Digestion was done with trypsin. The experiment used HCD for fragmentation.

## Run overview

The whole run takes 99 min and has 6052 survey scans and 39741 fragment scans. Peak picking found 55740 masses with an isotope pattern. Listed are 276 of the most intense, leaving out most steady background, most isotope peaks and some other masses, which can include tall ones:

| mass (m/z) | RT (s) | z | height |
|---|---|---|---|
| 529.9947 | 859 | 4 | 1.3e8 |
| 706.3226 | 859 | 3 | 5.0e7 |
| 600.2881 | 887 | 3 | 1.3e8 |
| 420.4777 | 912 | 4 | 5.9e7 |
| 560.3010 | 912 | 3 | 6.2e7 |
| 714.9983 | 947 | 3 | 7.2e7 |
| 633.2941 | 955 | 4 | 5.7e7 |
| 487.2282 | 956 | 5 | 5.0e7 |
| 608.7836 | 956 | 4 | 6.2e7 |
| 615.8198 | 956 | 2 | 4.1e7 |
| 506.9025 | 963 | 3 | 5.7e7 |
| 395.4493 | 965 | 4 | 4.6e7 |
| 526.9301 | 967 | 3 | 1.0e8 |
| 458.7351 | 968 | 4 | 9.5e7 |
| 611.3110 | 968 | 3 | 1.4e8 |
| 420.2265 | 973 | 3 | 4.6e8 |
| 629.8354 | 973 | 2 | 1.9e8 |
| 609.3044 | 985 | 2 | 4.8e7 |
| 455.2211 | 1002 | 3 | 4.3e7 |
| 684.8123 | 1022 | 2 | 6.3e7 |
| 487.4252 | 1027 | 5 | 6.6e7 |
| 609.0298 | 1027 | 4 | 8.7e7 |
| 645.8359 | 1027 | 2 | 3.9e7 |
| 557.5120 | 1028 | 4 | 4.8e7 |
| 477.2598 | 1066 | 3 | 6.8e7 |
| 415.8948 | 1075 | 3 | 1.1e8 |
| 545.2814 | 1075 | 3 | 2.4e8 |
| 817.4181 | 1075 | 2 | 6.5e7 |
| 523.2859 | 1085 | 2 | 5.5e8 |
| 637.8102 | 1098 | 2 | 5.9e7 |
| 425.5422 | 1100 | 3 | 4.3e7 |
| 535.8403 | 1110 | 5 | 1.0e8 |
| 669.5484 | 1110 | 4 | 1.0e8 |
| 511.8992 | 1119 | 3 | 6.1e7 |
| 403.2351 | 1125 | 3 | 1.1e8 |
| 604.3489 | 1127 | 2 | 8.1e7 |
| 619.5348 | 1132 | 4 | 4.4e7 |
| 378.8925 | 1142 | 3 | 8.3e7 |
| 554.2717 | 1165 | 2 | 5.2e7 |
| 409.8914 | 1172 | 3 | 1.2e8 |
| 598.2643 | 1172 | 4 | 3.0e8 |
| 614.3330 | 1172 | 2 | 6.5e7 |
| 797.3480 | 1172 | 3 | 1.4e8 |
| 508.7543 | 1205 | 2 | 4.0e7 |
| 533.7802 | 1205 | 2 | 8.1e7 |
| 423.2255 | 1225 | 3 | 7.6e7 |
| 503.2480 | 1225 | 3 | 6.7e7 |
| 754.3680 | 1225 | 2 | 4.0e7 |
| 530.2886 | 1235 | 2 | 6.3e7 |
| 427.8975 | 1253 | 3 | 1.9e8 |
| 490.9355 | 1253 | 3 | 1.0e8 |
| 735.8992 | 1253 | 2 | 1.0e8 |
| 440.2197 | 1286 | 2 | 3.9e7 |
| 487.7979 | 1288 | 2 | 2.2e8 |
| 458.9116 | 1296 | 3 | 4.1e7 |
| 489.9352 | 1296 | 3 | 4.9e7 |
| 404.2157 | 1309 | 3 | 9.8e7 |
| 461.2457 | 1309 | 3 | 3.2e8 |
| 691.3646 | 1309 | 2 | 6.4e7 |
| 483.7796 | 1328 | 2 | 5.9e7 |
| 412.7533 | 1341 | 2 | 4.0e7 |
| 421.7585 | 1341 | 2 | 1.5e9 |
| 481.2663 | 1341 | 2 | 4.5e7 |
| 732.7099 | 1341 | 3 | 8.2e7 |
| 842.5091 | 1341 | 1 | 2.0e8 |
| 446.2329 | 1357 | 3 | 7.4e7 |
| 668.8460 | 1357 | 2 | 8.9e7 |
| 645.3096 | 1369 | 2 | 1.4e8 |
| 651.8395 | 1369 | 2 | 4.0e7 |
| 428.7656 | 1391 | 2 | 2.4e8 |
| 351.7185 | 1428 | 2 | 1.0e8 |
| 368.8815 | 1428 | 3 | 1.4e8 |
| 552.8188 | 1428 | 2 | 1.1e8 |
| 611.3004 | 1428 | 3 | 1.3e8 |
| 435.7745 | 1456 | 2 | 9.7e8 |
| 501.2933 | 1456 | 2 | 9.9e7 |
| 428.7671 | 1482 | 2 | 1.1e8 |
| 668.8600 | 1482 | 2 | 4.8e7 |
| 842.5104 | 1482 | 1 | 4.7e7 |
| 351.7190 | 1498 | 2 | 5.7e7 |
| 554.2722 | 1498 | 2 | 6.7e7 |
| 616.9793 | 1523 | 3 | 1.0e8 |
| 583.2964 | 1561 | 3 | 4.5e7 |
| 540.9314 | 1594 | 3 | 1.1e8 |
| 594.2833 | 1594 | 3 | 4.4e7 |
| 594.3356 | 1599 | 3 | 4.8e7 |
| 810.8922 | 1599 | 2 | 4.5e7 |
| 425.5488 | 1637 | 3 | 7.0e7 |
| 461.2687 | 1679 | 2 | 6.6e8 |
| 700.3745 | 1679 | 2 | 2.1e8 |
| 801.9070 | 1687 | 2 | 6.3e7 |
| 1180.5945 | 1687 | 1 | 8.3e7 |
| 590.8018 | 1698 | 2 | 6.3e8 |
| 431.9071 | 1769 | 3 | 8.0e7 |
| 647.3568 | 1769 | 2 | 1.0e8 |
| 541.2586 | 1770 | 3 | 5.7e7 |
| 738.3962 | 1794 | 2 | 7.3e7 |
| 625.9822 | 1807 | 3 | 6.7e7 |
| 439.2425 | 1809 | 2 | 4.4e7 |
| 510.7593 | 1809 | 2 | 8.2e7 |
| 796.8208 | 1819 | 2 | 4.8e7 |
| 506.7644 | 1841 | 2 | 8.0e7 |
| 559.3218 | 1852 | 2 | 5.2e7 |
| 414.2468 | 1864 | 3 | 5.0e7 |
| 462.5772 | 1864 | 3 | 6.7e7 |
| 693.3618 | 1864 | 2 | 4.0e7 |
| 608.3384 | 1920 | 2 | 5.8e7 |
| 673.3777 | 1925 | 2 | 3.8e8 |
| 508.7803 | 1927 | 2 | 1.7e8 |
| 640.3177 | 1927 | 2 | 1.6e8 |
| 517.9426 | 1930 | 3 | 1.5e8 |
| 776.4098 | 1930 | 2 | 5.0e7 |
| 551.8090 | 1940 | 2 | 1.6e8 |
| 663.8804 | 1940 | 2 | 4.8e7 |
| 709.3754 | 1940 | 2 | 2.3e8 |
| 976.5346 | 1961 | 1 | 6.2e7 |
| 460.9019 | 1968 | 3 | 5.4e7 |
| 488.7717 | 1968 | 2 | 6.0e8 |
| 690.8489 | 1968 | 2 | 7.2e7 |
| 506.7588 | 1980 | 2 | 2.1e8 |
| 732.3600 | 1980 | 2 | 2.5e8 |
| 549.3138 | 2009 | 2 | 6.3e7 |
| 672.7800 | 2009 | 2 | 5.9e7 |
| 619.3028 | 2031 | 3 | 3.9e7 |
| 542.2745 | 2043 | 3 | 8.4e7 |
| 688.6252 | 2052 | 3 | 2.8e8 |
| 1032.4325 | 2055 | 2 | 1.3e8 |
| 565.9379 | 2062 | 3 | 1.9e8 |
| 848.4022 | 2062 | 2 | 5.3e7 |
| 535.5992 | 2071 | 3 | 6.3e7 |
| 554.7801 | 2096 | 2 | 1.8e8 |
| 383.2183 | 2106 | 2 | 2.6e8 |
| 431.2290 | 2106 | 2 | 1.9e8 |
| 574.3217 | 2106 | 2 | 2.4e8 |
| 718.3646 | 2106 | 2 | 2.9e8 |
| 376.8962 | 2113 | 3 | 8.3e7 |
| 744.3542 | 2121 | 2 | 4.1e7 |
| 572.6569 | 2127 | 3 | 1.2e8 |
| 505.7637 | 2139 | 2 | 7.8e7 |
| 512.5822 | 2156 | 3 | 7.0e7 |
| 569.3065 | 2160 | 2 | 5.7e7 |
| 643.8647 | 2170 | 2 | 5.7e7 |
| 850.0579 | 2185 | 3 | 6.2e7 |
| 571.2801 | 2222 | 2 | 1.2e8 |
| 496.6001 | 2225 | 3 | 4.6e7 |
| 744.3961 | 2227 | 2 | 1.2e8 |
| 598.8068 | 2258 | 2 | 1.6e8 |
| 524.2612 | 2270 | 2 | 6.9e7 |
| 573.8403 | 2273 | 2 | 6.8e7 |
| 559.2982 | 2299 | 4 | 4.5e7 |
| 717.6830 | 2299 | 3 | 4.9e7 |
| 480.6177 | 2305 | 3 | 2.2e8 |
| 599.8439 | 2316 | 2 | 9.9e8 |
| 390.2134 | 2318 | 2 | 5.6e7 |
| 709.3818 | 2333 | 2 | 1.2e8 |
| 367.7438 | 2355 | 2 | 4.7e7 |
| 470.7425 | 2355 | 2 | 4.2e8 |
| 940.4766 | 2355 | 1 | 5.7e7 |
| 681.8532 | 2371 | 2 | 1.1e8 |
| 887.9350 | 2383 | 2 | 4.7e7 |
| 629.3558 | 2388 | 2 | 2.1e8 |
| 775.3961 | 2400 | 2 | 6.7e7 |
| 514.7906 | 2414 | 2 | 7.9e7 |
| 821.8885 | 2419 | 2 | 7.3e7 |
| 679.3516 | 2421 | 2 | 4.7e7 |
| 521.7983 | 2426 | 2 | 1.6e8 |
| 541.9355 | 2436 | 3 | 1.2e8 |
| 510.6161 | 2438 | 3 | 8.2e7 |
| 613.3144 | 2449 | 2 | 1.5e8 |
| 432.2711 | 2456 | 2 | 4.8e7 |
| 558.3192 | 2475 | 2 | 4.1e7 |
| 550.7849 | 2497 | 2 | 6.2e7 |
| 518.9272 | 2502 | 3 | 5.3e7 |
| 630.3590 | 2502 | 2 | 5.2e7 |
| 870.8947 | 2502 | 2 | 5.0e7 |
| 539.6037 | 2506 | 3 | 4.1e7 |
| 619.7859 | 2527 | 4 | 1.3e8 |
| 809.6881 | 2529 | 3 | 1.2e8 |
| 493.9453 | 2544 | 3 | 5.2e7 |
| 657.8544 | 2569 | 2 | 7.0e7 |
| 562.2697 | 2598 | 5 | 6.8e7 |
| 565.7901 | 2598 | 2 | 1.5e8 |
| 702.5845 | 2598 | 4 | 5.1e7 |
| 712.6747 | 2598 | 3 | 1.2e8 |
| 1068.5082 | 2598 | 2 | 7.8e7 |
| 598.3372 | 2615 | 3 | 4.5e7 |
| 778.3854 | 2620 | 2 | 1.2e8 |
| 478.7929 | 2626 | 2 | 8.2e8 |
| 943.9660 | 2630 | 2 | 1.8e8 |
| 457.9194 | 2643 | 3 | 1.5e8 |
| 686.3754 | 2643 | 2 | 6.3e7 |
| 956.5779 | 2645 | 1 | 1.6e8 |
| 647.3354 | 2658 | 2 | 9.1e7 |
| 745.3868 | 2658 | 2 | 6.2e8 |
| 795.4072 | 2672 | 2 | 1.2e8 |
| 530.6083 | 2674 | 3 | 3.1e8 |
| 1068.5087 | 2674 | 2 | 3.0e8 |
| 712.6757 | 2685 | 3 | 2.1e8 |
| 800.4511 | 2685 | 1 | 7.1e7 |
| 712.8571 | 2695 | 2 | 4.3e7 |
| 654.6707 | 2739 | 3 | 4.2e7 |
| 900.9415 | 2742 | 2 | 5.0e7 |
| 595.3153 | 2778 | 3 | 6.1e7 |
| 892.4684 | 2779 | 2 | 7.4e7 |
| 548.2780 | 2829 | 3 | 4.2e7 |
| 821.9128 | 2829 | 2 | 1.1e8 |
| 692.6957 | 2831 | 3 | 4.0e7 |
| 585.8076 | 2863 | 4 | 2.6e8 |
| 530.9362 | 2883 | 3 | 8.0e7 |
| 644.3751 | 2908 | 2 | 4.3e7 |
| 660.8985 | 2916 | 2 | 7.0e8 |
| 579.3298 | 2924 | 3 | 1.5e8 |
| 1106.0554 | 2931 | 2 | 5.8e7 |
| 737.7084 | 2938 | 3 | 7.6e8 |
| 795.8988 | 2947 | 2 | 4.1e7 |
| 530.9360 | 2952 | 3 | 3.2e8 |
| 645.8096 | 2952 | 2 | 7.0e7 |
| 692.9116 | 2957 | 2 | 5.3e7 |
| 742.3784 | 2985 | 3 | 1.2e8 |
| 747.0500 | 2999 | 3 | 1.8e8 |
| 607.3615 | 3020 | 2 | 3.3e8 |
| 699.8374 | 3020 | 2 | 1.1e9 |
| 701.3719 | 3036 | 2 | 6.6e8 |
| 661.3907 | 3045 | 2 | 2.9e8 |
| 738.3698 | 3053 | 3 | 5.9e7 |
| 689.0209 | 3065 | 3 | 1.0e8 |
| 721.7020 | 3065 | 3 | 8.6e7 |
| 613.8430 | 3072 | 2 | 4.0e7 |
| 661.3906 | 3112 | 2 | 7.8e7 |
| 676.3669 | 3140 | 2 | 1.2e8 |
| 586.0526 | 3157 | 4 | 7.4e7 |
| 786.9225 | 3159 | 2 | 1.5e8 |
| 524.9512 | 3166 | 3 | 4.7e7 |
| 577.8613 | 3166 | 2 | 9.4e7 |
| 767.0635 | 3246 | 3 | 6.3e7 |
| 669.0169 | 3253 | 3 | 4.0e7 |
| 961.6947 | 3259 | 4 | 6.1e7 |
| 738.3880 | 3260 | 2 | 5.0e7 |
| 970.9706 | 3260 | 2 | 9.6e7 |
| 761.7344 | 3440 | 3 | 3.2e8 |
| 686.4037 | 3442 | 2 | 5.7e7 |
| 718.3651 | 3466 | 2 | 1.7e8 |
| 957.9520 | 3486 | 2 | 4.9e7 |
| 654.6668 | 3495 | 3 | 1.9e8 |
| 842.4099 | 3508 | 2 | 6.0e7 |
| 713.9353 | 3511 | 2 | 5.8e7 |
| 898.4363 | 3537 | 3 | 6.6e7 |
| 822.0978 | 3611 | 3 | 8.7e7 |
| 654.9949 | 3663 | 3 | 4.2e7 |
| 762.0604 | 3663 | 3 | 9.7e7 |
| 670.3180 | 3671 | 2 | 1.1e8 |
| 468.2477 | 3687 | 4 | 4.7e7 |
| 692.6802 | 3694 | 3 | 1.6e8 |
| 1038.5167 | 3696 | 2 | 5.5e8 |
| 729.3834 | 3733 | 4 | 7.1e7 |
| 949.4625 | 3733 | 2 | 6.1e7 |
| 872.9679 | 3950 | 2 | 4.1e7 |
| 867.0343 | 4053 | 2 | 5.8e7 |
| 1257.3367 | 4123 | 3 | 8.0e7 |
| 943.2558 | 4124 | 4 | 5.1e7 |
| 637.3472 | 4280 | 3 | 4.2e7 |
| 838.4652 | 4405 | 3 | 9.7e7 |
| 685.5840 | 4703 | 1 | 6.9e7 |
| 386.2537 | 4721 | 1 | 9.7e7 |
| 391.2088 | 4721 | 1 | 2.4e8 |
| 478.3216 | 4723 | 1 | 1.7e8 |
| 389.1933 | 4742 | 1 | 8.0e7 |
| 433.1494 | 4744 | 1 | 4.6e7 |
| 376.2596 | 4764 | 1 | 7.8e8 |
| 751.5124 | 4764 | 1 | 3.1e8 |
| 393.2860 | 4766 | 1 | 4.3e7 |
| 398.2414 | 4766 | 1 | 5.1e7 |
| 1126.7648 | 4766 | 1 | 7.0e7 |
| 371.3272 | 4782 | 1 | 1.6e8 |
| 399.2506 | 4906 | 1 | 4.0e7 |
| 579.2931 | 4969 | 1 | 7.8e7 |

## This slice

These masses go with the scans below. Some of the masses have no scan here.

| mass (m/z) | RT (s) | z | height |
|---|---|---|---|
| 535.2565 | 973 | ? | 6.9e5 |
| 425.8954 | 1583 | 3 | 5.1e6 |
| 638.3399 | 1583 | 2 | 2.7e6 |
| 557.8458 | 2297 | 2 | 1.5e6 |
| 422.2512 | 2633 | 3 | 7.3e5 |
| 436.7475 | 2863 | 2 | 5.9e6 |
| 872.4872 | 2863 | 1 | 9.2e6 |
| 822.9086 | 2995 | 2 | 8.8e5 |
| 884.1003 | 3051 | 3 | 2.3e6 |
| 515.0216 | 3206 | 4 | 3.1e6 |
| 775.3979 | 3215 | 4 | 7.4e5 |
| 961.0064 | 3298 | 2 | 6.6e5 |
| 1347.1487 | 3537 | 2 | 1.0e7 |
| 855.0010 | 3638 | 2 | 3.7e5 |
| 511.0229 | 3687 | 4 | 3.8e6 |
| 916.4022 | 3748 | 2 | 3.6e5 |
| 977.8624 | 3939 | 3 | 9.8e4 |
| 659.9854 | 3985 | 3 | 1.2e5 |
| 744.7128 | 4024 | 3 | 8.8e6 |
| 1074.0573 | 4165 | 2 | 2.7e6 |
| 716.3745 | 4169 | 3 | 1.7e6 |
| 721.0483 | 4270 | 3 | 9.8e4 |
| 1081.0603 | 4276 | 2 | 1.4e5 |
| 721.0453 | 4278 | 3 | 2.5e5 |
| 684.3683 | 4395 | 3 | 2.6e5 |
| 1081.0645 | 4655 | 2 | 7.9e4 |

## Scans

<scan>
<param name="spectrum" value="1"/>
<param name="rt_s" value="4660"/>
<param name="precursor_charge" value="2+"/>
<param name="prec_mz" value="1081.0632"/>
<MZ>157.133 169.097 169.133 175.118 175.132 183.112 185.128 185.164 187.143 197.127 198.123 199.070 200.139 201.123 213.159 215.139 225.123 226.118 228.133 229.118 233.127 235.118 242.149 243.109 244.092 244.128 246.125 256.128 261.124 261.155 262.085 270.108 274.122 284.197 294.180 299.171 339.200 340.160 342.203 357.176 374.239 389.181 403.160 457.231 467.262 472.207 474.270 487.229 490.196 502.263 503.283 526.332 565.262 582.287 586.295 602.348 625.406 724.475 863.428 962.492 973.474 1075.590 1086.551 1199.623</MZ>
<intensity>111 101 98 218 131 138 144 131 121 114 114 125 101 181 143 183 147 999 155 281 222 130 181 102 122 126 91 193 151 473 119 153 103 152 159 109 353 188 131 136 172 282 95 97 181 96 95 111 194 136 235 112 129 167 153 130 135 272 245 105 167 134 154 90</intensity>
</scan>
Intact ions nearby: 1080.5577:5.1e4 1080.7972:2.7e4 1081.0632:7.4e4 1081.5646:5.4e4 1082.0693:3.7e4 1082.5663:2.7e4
Ranked matches:
- YPQLQDLDILVSC[Propionamide]VEINK (0.75)
Assigned peaks: 233.127 a2, 243.109 b2-H2O, 244.128 y2-NH3, 261.124 b2, 261.155 y2, 339.200 int PQL, 342.203 int LDI, 357.176 int LQD, 374.239 y3, 389.181 b3, 457.231 int DLDI, 467.262 int PQLQ, 472.207 int QDLD, 474.270 a4, 490.196 int SC[Propionamide]VE, 502.263 b4, 503.283 y4, 582.287 int PQLQD, 602.348 y5, 863.428 y7, 962.492 y8, 973.474 b8, 1075.590 y9, 1086.551 b9, 1199.623 b10

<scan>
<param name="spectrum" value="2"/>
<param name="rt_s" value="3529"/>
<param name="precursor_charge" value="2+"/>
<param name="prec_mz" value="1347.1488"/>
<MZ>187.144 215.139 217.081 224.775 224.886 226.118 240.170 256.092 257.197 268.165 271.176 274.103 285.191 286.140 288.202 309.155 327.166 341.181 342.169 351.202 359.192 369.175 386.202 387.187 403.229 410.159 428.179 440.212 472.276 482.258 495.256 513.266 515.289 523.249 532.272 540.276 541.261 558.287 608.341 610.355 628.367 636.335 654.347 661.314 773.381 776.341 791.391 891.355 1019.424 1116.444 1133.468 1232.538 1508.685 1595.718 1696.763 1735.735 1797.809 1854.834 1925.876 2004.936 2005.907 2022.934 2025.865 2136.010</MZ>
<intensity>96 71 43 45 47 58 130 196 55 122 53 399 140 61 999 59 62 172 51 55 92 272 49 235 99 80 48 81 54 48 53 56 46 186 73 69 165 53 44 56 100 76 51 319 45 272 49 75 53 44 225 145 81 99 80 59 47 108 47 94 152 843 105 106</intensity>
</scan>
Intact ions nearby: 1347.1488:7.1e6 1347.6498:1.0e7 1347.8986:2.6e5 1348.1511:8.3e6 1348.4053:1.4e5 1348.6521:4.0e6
Ranked matches: none found

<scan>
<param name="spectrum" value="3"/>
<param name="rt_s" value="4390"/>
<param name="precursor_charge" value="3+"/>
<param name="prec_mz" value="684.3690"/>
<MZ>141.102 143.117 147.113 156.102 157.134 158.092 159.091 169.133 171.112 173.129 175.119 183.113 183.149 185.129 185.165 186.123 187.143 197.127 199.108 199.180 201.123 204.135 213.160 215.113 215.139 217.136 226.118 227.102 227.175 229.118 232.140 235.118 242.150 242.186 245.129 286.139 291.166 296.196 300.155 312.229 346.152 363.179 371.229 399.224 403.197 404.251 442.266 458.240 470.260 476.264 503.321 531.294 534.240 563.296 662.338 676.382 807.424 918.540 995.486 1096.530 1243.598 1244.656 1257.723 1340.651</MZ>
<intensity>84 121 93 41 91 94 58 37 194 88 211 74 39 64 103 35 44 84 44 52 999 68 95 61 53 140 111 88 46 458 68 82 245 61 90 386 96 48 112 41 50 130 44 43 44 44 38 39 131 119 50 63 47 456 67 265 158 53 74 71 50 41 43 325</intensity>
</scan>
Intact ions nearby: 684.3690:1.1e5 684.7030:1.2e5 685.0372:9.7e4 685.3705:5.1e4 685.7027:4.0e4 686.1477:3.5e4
Ranked matches:
- DLGLAIKPFTGMMISLMGR (0.99)
Assigned peaks: 143.117 int LG-CO, 157.134 int LA-CO, 158.092 y1-NH3, 171.112 int LG, 175.119 y1, 185.129 int LA, 201.123 a2, 215.113 y2-NH3, 229.118 b2, 232.140 y2, 242.150 int GLA, 242.186 int IK, 245.129 int PF, 286.139 b3, 346.152 y3-NH3, 363.179 y3, 371.229 a4, 399.224 b4, 403.197 int PFTG, 442.266 a5, 470.260 b5, 476.264 y4, 534.240 int PFTGM, 563.296 y5, 676.382 y6, 807.424 y7, 995.486 y9, 1096.530 y10, 1243.598 y11, 1340.651 y12

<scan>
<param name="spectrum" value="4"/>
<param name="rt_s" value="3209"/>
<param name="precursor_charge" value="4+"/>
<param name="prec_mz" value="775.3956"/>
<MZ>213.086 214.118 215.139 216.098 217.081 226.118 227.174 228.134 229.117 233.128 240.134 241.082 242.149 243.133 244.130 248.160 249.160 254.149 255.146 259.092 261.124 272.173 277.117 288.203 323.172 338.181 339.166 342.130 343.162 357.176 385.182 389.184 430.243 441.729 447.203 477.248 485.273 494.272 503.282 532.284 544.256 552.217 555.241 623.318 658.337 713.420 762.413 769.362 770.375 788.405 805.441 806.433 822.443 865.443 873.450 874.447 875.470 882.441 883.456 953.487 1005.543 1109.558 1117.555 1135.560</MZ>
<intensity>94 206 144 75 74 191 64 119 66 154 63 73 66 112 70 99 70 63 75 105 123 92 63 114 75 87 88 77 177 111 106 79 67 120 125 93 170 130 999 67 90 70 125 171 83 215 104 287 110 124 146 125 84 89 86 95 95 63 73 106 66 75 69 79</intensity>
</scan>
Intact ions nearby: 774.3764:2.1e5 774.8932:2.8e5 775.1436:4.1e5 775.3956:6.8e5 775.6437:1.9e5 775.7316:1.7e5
Ranked matches:
- KGC[Carbamidomethyl]TPPQLALAWLHHQGNDVC[Carbamidomethyl]PIPGTTK as its M+2 isotope (0.90)
Assigned peaks: 248.160 y2, 323.172 int PPQ, 357.176 int PGTT, 385.182 b7^2+, 441.729 b8^2+, 447.203 b4, 477.248 b9^2+, 485.273 y5-H2O, 503.282 y5, 544.256 b5, 713.420 y7, 769.362 b7, 865.443 b23^3+, 873.450 y8, 874.447 y8 isotope, 882.441 b8, 953.487 b9

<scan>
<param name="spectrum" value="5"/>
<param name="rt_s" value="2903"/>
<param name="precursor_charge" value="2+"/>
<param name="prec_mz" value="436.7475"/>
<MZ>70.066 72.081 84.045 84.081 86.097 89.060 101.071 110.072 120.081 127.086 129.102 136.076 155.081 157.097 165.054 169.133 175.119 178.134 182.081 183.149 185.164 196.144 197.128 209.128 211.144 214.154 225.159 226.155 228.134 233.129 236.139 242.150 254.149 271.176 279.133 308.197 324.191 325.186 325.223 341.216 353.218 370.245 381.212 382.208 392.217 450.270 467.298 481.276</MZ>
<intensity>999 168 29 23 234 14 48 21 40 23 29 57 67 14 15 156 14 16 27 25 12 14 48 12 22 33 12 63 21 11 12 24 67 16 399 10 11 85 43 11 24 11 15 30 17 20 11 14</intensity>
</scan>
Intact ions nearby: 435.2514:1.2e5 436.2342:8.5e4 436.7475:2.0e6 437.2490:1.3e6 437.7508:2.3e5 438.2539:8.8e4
Ranked matches:
- VGPVQLPY (0.98)
Assigned peaks: 70.066 Imm-P, 72.081 Imm-V, 84.045 Imm-Q-NH3, 86.097 Imm-L/I, 101.071 Imm-Q, 127.086 int GP-CO, 129.102 a2, 136.076 Imm-Y, 155.081 int GP, 157.097 b2, 169.133 int PV-CO, 182.081 y1, 183.149 int LP-CO, 197.128 int PV, 211.144 int LP, 214.154 int QL-CO, 226.155 a3, 228.134 int VQ, 236.139 b3-H2O, 242.150 int QL, 254.149 b3, 279.133 y2, 325.186 int PVQ, 325.223 a4, 341.216 int VQL, 353.218 b4, 382.208 int GPVQ, 392.217 y3, 481.276 b5

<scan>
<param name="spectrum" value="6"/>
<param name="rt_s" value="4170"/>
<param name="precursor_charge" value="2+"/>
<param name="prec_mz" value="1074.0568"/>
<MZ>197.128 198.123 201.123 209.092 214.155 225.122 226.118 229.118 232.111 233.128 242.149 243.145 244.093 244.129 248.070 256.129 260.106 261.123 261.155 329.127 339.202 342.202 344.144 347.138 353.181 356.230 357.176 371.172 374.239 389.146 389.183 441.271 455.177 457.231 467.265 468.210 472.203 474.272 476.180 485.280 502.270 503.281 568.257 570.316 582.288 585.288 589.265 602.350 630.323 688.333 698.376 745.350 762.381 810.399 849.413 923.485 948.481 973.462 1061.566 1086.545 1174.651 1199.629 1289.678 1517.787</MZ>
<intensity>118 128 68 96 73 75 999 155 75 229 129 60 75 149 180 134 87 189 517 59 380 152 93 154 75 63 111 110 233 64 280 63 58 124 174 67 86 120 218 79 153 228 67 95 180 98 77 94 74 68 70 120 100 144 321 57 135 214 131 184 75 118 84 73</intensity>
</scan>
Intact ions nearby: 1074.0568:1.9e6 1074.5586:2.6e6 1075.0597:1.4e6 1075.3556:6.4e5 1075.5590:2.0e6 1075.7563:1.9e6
Ranked matches:
- YPQLQDLDILVSC[Carbamidomethyl]VEINK (0.99)
Assigned peaks: 198.123 int PQ-CO, 201.123 int DL-CO, 214.155 int QL-CO, 226.118 int PQ, 229.118 int DL, 232.111 int C[Carbamidomethyl]V-CO, 233.128 a2, 242.149 int QL, 243.145 y2-H2O, 244.093 int QD, 244.129 y2-NH3, 248.070 int SC[Carbamidomethyl], 260.106 int C[Carbamidomethyl]V, 261.123 b2, 261.155 y2, 329.127 int VSC[Carbamidomethyl]-H2O, 339.202 int PQL, 342.202 int LDI, 344.144 int DLD, 347.138 int VSC[Carbamidomethyl], 356.230 y3-H2O, 357.176 int LQD, 371.172 b3-H2O, 374.239 y3, 389.146 int C[Carbamidomethyl]VE, 389.183 b3, 441.271 int DILV, 457.231 int DLDI, 467.265 int PQLQ, 472.203 int QDLD, 474.272 a4, 476.180 int SC[Carbamidomethyl]VE, 502.270 b4, 503.281 y4, 582.288 int PQLQD, 602.350 y5, 630.323 b5, 745.350 b6, 762.381 y6, 849.413 y7, 948.481 y8, 973.462 b8, 1061.566 y9, 1086.545 b9, 1174.651 y10, 1199.629 b10, 1289.678 y11, 1517.787 y13

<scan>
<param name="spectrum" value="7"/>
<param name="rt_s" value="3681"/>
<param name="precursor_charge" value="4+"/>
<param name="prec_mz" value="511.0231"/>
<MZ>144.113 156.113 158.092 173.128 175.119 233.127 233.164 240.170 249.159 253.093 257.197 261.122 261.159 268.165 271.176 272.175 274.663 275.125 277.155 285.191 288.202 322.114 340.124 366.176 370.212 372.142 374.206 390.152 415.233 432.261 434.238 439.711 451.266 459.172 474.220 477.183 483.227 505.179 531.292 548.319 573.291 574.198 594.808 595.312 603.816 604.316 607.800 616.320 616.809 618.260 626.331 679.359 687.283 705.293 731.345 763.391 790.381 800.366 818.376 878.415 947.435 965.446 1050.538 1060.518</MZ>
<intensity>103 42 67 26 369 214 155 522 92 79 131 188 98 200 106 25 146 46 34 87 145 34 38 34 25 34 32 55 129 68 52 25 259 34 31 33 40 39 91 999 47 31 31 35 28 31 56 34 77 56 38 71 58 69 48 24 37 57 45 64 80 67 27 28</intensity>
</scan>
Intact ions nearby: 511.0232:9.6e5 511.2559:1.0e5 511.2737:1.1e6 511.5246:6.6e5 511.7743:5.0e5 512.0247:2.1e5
Ranked matches:
- [Carbamyl]-KLFLLDHHDSIMPYLR (0.35)
- K[Carbamyl]LFLLDHHDSIMPYLR (0.05)
Assigned peaks, assuming the first: 144.113 a1, 158.092 y1-NH3, 175.119 y1, 233.127 int PY-CO, 233.164 int LF-CO, 249.159 int YL-CO, 253.093 int DH, 257.197 a2, 261.122 int PY, 261.159 int LF, 268.165 b2-NH3, 271.176 y2-NH3, 274.663 y4^2+, 275.125 int HH, 277.155 int YL, 285.191 b2, 288.202 y2, 322.114 int HDS-H2O, 340.124 int HDS, 366.176 int LDH, 374.206 int PYL, 390.152 int DHH, 415.233 b3-NH3, 432.261 b3, 434.238 y3-NH3, 451.266 y3, 477.183 int HHDS, 505.179 int DHHD, 531.292 y4-NH3, 548.319 y4, 573.291 b9-NH3^2+, 616.320 b10-H2O^2+, 616.809 b10-NH3^2+, 679.359 y5

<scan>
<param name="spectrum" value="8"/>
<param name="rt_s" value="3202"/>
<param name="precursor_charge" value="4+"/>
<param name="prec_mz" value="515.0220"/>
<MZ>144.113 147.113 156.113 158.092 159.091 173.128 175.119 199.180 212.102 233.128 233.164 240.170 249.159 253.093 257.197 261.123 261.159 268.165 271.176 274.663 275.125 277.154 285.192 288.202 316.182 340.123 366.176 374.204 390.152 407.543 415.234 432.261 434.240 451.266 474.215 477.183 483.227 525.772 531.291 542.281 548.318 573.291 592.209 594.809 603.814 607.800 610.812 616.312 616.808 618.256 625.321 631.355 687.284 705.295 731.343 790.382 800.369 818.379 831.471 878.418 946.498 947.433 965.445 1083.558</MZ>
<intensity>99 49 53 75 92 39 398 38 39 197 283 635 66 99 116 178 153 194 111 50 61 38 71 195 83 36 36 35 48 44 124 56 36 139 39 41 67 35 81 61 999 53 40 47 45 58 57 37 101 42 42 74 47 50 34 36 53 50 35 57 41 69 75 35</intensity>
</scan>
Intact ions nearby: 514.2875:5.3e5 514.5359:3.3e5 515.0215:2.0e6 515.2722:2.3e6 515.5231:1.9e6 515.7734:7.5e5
Ranked matches:
- [Carbamyl]-KLFLLDHHDSIM[Oxidation]PYLR (0.35)
Assigned peaks: 144.113 a1, 158.092 y1-NH3, 175.119 y1, 233.128 int PY-CO, 233.164 int LF-CO, 249.159 int YL-CO, 253.093 int DH, 257.197 a2, 261.123 int PY, 261.159 int LF, 268.165 b2-NH3, 271.176 y2-NH3, 274.663 y4^2+, 275.125 int HH, 277.154 int YL, 285.192 b2, 288.202 y2, 340.123 int HDS, 366.176 int LDH, 374.204 int PYL, 390.152 int DHH, 415.234 b3-NH3, 432.261 b3, 434.240 y3-NH3, 451.266 y3, 477.183 int HHDS, 531.291 y4-NH3, 548.318 y4, 573.291 b9-NH3^2+, 616.312 b10-H2O^2+, 616.808 b10-NH3^2+, 625.321 b10^2+, 631.355 y5-CH4SO, 831.471 y7-CH4SO, 946.498 y8-CH4SO, 1083.558 y9-CH4SO

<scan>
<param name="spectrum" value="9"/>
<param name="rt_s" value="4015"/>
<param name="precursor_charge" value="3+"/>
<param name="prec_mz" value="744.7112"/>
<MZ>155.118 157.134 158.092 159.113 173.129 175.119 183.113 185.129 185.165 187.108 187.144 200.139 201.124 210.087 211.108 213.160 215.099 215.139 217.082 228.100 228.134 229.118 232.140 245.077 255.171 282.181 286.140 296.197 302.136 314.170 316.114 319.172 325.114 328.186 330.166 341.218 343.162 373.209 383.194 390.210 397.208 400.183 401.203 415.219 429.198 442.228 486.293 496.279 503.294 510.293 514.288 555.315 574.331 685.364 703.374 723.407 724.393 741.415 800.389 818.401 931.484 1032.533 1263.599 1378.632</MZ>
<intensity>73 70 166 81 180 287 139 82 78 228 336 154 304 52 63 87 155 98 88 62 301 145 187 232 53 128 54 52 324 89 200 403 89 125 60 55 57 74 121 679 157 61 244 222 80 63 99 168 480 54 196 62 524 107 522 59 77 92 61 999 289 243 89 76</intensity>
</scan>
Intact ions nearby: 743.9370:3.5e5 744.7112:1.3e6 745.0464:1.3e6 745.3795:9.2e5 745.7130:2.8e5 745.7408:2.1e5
Ranked matches: unassigned

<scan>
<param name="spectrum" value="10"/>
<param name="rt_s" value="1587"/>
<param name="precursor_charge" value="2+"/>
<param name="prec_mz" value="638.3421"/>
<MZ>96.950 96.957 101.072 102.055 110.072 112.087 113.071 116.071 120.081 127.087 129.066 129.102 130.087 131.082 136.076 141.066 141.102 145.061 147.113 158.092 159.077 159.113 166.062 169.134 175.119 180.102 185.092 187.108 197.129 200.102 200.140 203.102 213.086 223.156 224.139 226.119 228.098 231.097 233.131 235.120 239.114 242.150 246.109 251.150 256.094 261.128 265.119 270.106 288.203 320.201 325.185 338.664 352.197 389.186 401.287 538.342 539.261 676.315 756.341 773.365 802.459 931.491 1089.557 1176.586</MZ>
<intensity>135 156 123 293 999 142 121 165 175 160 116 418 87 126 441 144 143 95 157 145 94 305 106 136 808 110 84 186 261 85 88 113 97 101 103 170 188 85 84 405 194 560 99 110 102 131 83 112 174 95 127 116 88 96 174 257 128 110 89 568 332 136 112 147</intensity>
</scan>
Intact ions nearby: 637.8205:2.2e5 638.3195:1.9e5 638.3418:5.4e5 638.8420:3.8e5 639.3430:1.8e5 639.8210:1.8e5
Ranked matches:
- VSGTEYTHILR (0.90)
Assigned peaks: 102.055 Imm-E, 110.072 Imm-H, 112.087 Imm-R-NH3, 136.076 Imm-Y, 158.092 y1-NH3, 159.113 a2, 175.119 y1, 187.108 b2, 226.119 b3-H2O, 228.098 int SGT-H2O, 246.109 int SGT, 288.203 y2, 320.201 y5^2+, 352.197 int THI, 401.287 y3, 538.342 y4, 802.459 y6, 931.491 y7, 1089.557 y9, 1176.586 y10
Likely also present: GALM[Oxidation]LPHYNSR, 2+, precursor 637.82. Ions: 129.066 b2, 242.150 b3, 389.186 b4, 539.261 y4, 676.315 y5, 773.365 y6

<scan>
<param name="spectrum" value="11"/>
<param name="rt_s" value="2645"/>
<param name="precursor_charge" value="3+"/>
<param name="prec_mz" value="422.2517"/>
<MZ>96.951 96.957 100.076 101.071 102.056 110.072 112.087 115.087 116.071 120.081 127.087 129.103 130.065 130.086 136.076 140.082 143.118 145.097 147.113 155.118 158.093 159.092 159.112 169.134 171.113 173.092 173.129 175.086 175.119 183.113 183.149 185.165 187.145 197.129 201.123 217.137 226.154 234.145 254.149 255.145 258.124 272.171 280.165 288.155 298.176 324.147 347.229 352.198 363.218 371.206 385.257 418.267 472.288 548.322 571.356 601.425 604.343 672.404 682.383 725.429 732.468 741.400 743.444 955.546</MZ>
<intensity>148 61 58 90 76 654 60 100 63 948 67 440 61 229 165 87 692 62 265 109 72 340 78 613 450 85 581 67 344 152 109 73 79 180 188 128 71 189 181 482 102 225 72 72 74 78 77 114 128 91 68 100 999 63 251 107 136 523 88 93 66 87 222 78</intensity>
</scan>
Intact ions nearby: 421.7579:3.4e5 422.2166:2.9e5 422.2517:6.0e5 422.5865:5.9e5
Ranked matches:
- IPVTLHWALSK (0.99)
Assigned peaks: 110.072 Imm-H, 129.103 y1-H2O, 130.086 y1-NH3, 147.113 y1, 159.092 Imm-W, 183.149 a2, 201.123 y4-NH3^2+, 234.145 y2, 347.229 y3, 371.206 y6^2+, 418.267 y4, 604.343 y5, 741.400 y6

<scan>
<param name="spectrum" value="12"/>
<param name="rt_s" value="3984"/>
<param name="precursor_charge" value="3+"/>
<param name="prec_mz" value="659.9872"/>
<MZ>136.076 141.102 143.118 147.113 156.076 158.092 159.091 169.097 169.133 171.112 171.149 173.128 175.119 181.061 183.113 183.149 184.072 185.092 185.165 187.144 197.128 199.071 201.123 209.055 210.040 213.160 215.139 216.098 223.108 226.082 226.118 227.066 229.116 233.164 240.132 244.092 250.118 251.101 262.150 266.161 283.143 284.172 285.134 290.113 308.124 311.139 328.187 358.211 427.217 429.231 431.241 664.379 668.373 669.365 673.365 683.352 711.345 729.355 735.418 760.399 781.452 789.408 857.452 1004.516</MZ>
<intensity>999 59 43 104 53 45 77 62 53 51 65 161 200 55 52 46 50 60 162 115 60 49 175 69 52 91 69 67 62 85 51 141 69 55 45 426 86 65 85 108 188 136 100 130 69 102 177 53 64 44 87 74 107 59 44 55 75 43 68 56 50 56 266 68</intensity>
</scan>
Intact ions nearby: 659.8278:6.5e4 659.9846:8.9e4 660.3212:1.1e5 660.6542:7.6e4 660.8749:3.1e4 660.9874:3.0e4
Ranked matches:
- DQIGSYFYFPSLEFHK (0.99)
Assigned peaks: 136.076 Imm-Y, 143.118 int IG-CO, 147.113 y1, 171.112 int IG, 173.128 int SL-CO, 183.113 int SL-H2O, 185.092 int PS, 201.123 int SL, 216.098 a2, 223.108 int SY-CO, 226.082 b2-H2O, 227.066 b2-NH3, 244.092 b2, 251.101 int SY, 266.161 y2-H2O, 283.143 int YF-CO, 284.172 y2, 285.134 int FH, 290.113 int GSY-H2O, 308.124 int GSY, 311.139 int YF, 427.217 int PSLE, 429.231 y7^2+, 431.241 y3, 673.365 y5, 711.345 int PSLEFH, 760.399 y6, 857.452 y7, 1004.516 y8

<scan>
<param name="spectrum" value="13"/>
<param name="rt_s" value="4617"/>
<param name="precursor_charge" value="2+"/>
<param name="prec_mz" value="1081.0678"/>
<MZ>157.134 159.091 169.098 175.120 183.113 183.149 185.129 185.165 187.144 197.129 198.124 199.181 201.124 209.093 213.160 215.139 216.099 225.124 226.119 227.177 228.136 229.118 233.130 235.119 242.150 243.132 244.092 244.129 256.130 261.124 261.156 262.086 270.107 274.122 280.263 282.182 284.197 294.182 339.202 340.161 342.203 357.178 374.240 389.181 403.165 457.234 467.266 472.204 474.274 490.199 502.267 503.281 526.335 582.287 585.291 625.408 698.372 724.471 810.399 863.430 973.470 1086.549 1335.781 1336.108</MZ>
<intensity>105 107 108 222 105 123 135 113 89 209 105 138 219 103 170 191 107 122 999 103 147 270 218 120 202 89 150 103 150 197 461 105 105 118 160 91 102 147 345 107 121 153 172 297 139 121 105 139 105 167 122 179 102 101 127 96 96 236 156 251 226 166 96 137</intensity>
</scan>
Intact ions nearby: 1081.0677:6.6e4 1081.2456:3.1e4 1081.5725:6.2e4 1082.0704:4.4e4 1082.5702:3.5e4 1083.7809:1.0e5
Relative to scan 6, the neutral mass is about 14.02 Da heavier. Shared peaks include that scan's b2, b3, b4, b8, b9, y2, y3 and y4. Shifted by that mass: scan 6's y7 to 863.430.
Ranked matches:
- YPQLQDLDILVSC[Propionamide]VEINK (0.70)
Assigned peaks: 233.130 a2, 244.129 y2-NH3, 261.124 b2, 261.156 y2, 339.202 int PQL, 342.203 int LDI, 357.178 int LQD, 374.240 y3, 389.181 b3, 403.165 int C[Propionamide]VE, 472.204 int QDLD, 474.274 a4, 490.199 int SC[Propionamide]VE, 502.267 b4, 503.281 y4, 582.287 int PQLQD, 863.430 y7, 973.470 b8, 1086.549 b9

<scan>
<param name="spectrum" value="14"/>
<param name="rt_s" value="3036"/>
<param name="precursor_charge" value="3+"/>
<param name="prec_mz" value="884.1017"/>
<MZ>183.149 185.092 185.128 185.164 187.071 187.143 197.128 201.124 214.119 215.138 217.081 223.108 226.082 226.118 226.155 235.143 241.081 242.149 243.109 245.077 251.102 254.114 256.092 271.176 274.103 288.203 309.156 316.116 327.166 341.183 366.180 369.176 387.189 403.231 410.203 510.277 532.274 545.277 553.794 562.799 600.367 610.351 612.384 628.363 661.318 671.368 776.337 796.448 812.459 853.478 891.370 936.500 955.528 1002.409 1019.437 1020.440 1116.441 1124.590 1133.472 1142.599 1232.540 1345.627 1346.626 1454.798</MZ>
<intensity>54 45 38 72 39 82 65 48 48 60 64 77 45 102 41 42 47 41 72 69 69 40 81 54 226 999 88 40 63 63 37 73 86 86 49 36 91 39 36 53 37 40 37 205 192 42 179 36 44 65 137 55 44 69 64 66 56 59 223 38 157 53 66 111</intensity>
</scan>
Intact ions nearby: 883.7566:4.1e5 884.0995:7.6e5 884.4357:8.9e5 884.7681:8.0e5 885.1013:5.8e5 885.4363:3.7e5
Ranked matches:
- GDTIKIPAGTTSYLVNQDDEEDLR (0.50)
- GDTIKLPAGTTSYLVNQDDEEDLR (0.50)
Assigned peaks, assuming the first: 187.143 int TI-CO, 197.128 int TI-H2O, 214.119 int VN, 215.138 int TI, 217.081 int DT, 223.108 int SY-CO, 226.118 int PAG, 243.109 int NQ, 245.077 int DE, 251.102 int SY, 256.092 b3-H2O, 271.176 y2-NH3, 274.103 b3, 288.203 y2, 327.166 int PAGT, 369.176 b4-H2O, 387.189 b4, 403.231 y3, 532.274 y4, 562.799 b12-H2O^2+, 610.351 b6-H2O, 628.363 b6, 661.318 y5, 776.337 y6, 796.448 b8, 853.478 b9, 891.370 y7, 936.500 b10-H2O, 1002.409 y8-NH3, 1019.437 y8, 1020.440 y8 isotope, 1116.441 y9-NH3, 1124.590 b12-H2O, 1133.472 y9, 1142.599 b12, 1232.540 y10, 1345.627 y11, 1346.626 y11 isotope

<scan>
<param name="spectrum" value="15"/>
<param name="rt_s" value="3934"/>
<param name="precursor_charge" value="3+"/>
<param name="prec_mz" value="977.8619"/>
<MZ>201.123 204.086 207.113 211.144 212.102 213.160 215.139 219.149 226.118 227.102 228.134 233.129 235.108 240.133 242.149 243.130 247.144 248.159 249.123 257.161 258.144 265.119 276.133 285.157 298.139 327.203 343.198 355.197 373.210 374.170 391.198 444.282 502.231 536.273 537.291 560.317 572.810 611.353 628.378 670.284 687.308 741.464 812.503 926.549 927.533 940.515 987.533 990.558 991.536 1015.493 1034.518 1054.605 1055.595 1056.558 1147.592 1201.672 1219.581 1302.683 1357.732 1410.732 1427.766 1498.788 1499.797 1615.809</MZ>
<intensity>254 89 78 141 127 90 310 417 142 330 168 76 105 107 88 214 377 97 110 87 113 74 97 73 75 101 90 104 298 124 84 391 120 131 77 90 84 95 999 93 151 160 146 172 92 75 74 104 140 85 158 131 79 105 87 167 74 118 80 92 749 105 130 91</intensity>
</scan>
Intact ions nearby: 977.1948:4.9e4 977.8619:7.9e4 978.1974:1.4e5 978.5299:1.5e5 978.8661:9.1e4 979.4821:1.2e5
Ranked matches:
- VFAGGKPVSFTAASLAPEFQNAIPSGLVR (0.90)
Assigned peaks: 201.123 int SL, 207.113 int SF-CO, 211.144 int IP, 213.160 int LV, 219.149 a2, 227.102 int PE, 235.108 int SF, 240.133 int SGL-H2O, 247.144 b2, 249.123 int FT, 257.161 y2-NH3, 258.144 int SGL, 276.133 int FQ, 298.139 int APE, 343.198 int AASL, 355.197 int IPSG, 374.170 int PEF, 391.198 int FTAA, 502.231 int PEFQ, 537.291 b11-H2O^2+, 560.317 b6, 572.810 b12-H2O^2+, 611.353 y6-NH3, 628.378 y6, 687.308 int PEFQNA, 741.464 y7, 812.503 y8, 926.549 y9, 990.558 b10, 1054.605 y10, 1201.672 y11, 1302.683 b14-H2O, 1410.732 y13-NH3, 1427.766 y13, 1498.788 y14, 1499.797 y14 isotope

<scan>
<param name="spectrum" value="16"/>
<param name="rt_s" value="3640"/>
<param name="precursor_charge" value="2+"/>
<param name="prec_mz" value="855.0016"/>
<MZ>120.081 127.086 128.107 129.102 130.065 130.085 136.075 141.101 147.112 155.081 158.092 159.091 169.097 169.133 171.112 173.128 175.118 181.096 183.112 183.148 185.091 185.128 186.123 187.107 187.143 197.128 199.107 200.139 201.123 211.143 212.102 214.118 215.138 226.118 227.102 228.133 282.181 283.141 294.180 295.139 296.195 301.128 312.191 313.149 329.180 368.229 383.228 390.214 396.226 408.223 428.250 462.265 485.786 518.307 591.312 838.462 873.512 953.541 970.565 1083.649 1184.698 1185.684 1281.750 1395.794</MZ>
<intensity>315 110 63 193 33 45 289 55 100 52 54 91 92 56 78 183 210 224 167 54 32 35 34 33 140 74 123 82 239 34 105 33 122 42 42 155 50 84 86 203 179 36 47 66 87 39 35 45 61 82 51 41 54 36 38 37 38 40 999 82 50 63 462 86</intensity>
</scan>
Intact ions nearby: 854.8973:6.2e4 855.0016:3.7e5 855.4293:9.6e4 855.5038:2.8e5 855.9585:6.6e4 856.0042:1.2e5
Ranked matches:
- VTINPTIPANLLTSVR (0.99)
Assigned peaks: 141.101 int PA-CO, 158.092 y1-NH3, 169.097 int PA, 171.112 int PT-CO, 173.128 a2, 175.118 y1, 181.096 int PT-H2O, 183.112 b2-H2O, 183.148 int IP-CO, 187.107 int SV, 187.143 int TI-CO, 197.128 int TI-H2O, 199.107 int PT, 200.139 int IN-CO, 201.123 b2, 211.143 int IP, 212.102 int NP, 215.138 int TI, 228.133 int IN, 282.181 int IPA, 283.141 int PAN, 294.180 int PTI-H2O, 295.139 int NPT-H2O, 296.195 b3-H2O, 312.191 int PTI, 313.149 int NPT, 329.180 int TIN, 383.228 int TIPA, 396.226 int IPAN, 428.250 b4, 462.265 y4, 485.786 y9^2+, 873.512 y8, 953.541 y9-NH3, 970.565 y9, 1083.649 y10, 1184.698 y11, 1281.750 y12, 1395.794 y13

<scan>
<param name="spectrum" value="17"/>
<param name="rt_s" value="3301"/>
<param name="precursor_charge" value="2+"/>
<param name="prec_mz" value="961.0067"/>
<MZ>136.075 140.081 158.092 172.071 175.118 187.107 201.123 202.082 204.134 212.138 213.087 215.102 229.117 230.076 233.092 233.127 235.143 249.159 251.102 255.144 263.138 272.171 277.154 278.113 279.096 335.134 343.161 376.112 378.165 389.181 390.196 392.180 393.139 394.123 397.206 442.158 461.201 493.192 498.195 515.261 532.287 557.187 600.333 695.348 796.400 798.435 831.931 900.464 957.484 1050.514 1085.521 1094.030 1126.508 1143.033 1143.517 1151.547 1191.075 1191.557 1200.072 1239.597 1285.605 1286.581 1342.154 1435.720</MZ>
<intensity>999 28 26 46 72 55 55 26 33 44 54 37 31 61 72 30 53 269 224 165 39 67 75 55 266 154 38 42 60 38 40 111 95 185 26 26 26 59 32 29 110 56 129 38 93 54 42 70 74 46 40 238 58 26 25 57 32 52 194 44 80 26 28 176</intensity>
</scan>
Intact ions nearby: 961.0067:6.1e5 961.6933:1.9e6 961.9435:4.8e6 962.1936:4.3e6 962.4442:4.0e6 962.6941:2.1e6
Ranked matches:
- NGYYVVVGGITPTPLGEGK (0.60)
Assigned peaks: 136.075 Imm-Y, 172.071 b2, 187.107 y2-NH3, 204.134 y2, 335.134 b3, 390.196 y4, 397.206 int TPTP, 498.195 b4, 600.333 y6, 798.435 y8
Likely also present: IYDYDVYNDLGNPDSGENHARPVLGGSETYPYPR, 4+, precursor 961.69. Ions: 175.118 y1, 272.171 y2, 277.154 b2, 392.180 b3, 532.287 y4, 695.348 y5, 796.400 y6, 1126.508 y10, 1239.597 y11, 1435.720 y13

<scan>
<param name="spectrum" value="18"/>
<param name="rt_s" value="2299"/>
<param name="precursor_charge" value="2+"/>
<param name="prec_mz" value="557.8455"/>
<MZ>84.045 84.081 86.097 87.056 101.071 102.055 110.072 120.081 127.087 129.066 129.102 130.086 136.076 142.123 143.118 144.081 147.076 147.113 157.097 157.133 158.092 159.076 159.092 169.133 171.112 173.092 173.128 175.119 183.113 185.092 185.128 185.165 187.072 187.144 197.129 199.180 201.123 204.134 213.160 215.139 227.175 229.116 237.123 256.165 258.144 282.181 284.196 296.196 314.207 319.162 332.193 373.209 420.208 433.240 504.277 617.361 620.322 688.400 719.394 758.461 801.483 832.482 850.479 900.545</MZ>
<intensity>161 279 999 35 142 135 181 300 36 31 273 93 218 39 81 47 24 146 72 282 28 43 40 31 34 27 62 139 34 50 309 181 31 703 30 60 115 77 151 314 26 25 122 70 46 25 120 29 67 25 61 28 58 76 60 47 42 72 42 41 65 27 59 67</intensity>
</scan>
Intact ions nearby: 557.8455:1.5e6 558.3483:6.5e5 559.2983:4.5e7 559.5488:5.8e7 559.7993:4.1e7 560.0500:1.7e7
Ranked matches:
- TIVLALATGQK (0.99)
Assigned peaks: 84.045 Imm-Q-NH3, 84.081 Imm-K-NH3, 86.097 Imm-L/I, 101.071 Imm-Q, 129.102 y1-H2O, 130.086 y1-NH3, 147.113 y1, 187.144 a2, 197.129 b2-H2O, 215.139 b2, 256.165 int ALA, 258.144 y2-NH3, 284.196 int VLA, 296.196 b3-H2O, 314.207 b3, 332.193 y3, 433.240 y4, 504.277 y5, 617.361 y6, 688.400 y7, 801.483 y8, 900.545 y9

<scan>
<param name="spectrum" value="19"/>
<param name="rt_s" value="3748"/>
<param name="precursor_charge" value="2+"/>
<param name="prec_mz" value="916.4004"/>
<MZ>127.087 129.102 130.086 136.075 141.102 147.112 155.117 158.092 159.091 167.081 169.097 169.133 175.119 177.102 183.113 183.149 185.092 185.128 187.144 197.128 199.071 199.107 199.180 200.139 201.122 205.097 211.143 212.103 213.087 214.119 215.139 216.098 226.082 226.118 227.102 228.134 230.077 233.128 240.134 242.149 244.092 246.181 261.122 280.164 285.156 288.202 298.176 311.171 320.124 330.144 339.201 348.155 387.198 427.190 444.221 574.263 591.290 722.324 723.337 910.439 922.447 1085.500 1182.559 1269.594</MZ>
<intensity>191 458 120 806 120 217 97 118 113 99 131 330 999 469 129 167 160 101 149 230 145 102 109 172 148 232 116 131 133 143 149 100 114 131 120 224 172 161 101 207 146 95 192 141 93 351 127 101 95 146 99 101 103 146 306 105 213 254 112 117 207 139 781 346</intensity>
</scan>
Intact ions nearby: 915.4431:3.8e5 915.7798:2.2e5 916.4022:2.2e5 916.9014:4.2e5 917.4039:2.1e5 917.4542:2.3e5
Ranked matches:
- GFDNESPYSIMFGPDR (0.99)
Assigned peaks: 136.075 Imm-Y, 158.092 y1-NH3, 167.081 int SP-H2O, 175.119 y1, 177.102 a2, 183.113 int SI-H2O, 185.092 int SP, 201.122 int SI, 205.097 b2, 213.087 int PD, 216.098 int NE-CO, 226.082 int NE-H2O, 230.077 int DN, 233.128 int PY-CO, 244.092 int NE, 261.122 int PY, 320.124 b3, 330.144 int SPY-H2O, 348.155 int SPY, 387.198 y3, 427.190 y4-NH3, 444.221 y4, 574.263 y5-NH3, 591.290 y5, 722.324 y6, 922.447 y8, 1085.500 y9, 1182.559 y10, 1269.594 y11

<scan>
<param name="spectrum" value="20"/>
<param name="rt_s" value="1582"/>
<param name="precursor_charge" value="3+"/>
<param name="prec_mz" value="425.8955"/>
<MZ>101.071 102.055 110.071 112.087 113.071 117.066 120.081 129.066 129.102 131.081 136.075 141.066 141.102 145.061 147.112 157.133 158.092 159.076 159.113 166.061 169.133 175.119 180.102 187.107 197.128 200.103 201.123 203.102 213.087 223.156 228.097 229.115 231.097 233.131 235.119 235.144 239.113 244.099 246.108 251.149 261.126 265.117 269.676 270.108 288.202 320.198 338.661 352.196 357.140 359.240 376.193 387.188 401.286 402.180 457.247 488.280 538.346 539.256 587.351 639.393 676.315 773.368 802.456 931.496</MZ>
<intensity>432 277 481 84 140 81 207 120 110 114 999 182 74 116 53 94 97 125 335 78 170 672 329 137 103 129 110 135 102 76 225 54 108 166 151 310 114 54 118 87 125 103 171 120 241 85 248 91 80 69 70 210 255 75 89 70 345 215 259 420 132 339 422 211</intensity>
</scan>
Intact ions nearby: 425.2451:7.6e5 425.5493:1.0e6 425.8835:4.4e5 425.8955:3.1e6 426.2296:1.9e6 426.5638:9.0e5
The same neutral mass as scan 10, in a different charge state and at about the same time. The peaks in common include scan 10's b2, y1, y2, y3, y4, y5^2+, y6 and y7.
Ranked matches:
- VSGTEYTHILR (0.99)
Assigned peaks: 102.055 Imm-E, 110.071 Imm-H, 112.087 Imm-R-NH3, 117.066 int SG-CO, 131.081 int GT-CO, 136.075 Imm-Y, 141.066 int GT-H2O, 145.061 int SG, 158.092 y1-NH3, 159.076 int GT, 159.113 a2, 175.119 y1, 187.107 b2, 203.102 int TE-CO, 213.087 int TE-H2O, 223.156 int HI-CO, 228.097 int SGT-H2O, 231.097 int TE, 239.113 int TH, 246.108 int SGT, 251.149 int HI, 265.117 int YT, 269.676 y4^2+, 288.202 y2, 320.198 y5^2+, 352.196 int THI, 401.286 y3, 457.247 y7-H2O^2+, 538.346 y4, 639.393 y5, 802.456 y6, 931.496 y7
Likely also present: GALM[Oxidation]LPHYNSR, 3+, precursor 425.55. Ions: 129.066 b2, 376.193 y3, 539.256 y4, 676.315 y5, 773.368 y6

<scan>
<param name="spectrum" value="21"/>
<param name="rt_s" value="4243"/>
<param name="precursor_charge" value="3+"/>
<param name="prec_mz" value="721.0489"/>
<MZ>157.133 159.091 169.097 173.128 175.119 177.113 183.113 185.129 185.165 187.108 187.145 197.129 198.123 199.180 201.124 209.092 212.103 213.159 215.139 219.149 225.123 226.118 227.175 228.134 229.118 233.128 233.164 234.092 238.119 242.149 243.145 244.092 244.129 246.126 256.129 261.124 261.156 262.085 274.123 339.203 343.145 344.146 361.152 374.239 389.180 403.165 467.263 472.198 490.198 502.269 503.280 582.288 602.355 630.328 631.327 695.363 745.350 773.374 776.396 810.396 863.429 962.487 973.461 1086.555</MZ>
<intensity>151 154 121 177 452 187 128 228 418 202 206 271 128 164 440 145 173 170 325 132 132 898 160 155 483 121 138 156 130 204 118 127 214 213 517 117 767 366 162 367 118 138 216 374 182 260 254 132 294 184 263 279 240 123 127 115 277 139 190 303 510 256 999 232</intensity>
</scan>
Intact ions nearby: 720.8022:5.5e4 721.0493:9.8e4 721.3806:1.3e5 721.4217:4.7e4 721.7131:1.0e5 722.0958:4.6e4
Against scan 6, the neutral mass is about 14.03 Da heavier. The peaks in common include scan 6's b5, b6, b8, b9, y2, y3, y4 and y5. Moved by the same mass: that scan's y6 to 776.396, y7 to 863.429, y8 to 962.487.
Ranked matches:
- YPQLQDLDILVSC[Propionamide]VEINK (0.90)
Assigned peaks: 233.128 a2, 243.145 y2-H2O, 244.129 y2-NH3, 261.124 b2, 261.156 y2, 339.203 int PQL, 343.145 int VSC[Propionamide]-H2O, 344.146 int DLD, 361.152 int VSC[Propionamide], 374.239 y3, 389.180 b3, 403.165 int C[Propionamide]VE, 467.263 int PQLQ, 490.198 int SC[Propionamide]VE, 502.269 b4, 503.280 y4, 582.288 int PQLQD, 602.355 y5, 630.328 b5, 745.350 b6, 776.396 y6, 863.429 y7, 962.487 y8, 973.461 b8, 1086.555 b9

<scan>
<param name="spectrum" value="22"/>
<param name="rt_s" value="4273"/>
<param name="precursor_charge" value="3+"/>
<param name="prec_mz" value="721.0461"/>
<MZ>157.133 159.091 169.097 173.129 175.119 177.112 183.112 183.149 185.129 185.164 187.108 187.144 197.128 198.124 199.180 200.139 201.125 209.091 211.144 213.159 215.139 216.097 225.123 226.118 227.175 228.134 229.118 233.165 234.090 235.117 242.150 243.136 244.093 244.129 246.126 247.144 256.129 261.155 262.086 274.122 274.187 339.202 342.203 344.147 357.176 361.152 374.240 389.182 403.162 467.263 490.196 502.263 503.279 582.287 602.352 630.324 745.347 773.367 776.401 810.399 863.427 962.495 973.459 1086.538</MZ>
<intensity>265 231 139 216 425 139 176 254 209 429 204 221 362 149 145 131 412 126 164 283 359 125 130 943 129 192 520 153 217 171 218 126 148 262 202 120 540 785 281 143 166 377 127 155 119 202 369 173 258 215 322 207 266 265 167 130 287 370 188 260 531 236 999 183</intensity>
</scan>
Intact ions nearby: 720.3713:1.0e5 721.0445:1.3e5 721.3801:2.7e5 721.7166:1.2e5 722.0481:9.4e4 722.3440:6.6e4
Same precursor as scan 21 and at about the same time. The peaks in common include that scan's b9, y2, y3, y4, y5, y6, y7 and y8.
Ranked matches:
- YPQLQDLDILVSC[Propionamide]VEINK (0.90)
Assigned peaks: 243.136 y4-H2O^2+, 244.129 y2-NH3, 261.155 y2, 339.202 int PQL, 342.203 int LDI, 344.147 int DLD, 357.176 int LQD, 361.152 int VSC[Propionamide], 374.240 y3, 389.182 b3, 403.162 int C[Propionamide]VE, 467.263 int PQLQ, 490.196 int SC[Propionamide]VE, 502.263 b4, 503.279 y4, 582.287 int PQLQD, 602.352 y5, 630.324 b5, 745.347 b6, 776.401 y6, 863.427 y7, 962.495 y8, 973.459 b8, 1086.538 b9

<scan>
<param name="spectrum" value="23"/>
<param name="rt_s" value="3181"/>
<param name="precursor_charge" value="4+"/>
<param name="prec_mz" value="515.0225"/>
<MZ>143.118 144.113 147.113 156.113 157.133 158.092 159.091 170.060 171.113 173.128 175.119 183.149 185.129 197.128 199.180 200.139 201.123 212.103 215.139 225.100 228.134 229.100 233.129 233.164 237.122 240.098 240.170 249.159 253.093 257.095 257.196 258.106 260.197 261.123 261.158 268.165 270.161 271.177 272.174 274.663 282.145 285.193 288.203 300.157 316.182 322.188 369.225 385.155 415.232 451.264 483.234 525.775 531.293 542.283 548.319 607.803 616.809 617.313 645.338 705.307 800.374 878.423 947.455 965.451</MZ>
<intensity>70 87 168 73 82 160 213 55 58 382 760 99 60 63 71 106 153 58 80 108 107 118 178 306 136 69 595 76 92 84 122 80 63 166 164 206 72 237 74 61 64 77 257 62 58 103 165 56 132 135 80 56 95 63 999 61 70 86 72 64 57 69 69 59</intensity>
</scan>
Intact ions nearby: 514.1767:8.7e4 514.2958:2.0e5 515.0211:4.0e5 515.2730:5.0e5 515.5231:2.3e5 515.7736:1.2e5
Ranked matches:
- [Carbamyl]-KLFLLDHHDSIM[Oxidation]PYLR (0.35)
Assigned peaks: 144.113 a1, 158.092 y1-NH3, 175.119 y1, 257.196 a2, 268.165 b2-NH3, 271.177 y2-NH3, 274.663 y4^2+, 285.193 b2, 288.203 y2, 415.232 b3-NH3, 451.264 y3, 531.293 y4-NH3, 548.319 y4, 616.809 b10-NH3^2+, 617.313 b10-NH3^2+ isotope, 878.423 y14-NH3^2+

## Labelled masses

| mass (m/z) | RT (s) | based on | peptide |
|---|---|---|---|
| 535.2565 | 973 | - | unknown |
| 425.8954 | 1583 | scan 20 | VSGTEYTHILR |
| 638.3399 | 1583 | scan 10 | VSGTEYTHILR |
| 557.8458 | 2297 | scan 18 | TIVLALATGQK |
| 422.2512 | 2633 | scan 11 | IPVTLHWALSK |
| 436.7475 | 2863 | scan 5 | VGPVQLPY |
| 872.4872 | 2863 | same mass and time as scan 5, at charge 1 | VGPVQLPY |
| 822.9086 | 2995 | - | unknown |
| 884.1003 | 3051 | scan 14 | GDTIKIPAGTTSYLVNQDDEEDLR (I or L uncertain) |
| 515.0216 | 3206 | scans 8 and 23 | [Carbamyl]-KLFLLDHHDSIM[Oxidation]PYLR (only a guess) |
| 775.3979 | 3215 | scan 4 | KGC[Carbamidomethyl]TPPQLALAWLHHQGNDVC[Carbamidomethyl]PIPGTTK as its M+2 isotope |
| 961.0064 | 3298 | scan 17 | NGYYVVVGGITPTPLGEGK (uncertain) |
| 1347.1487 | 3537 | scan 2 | unknown |
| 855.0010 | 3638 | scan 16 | VTINPTIPANLLTSVR |
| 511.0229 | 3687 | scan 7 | [Carbamyl]-KLFLLDHHDSIMPYLR (only a guess) |
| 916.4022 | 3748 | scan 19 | GFDNESPYSIMFGPDR |
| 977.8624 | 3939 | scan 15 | VFAGGKPVSFTAASLAPEFQNAIPSGLVR |
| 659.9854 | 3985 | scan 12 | DQIGSYFYFPSLEFHK |
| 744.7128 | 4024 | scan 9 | unknown |
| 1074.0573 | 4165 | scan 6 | YPQLQDLDILVSC[Carbamidomethyl]VEINK |
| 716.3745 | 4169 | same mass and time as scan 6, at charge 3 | YPQLQDLDILVSC[Carbamidomethyl]VEINK |
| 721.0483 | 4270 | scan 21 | YPQLQDLDILVSC[Propionamide]VEINK |
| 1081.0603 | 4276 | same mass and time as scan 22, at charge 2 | YPQLQDLDILVSC[Propionamide]VEINK |
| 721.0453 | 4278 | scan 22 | YPQLQDLDILVSC[Propionamide]VEINK |
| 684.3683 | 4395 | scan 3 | DLGLAIKPFTGMMISLMGR |
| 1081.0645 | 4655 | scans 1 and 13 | YPQLQDLDILVSC[Propionamide]VEINK (uncertain) |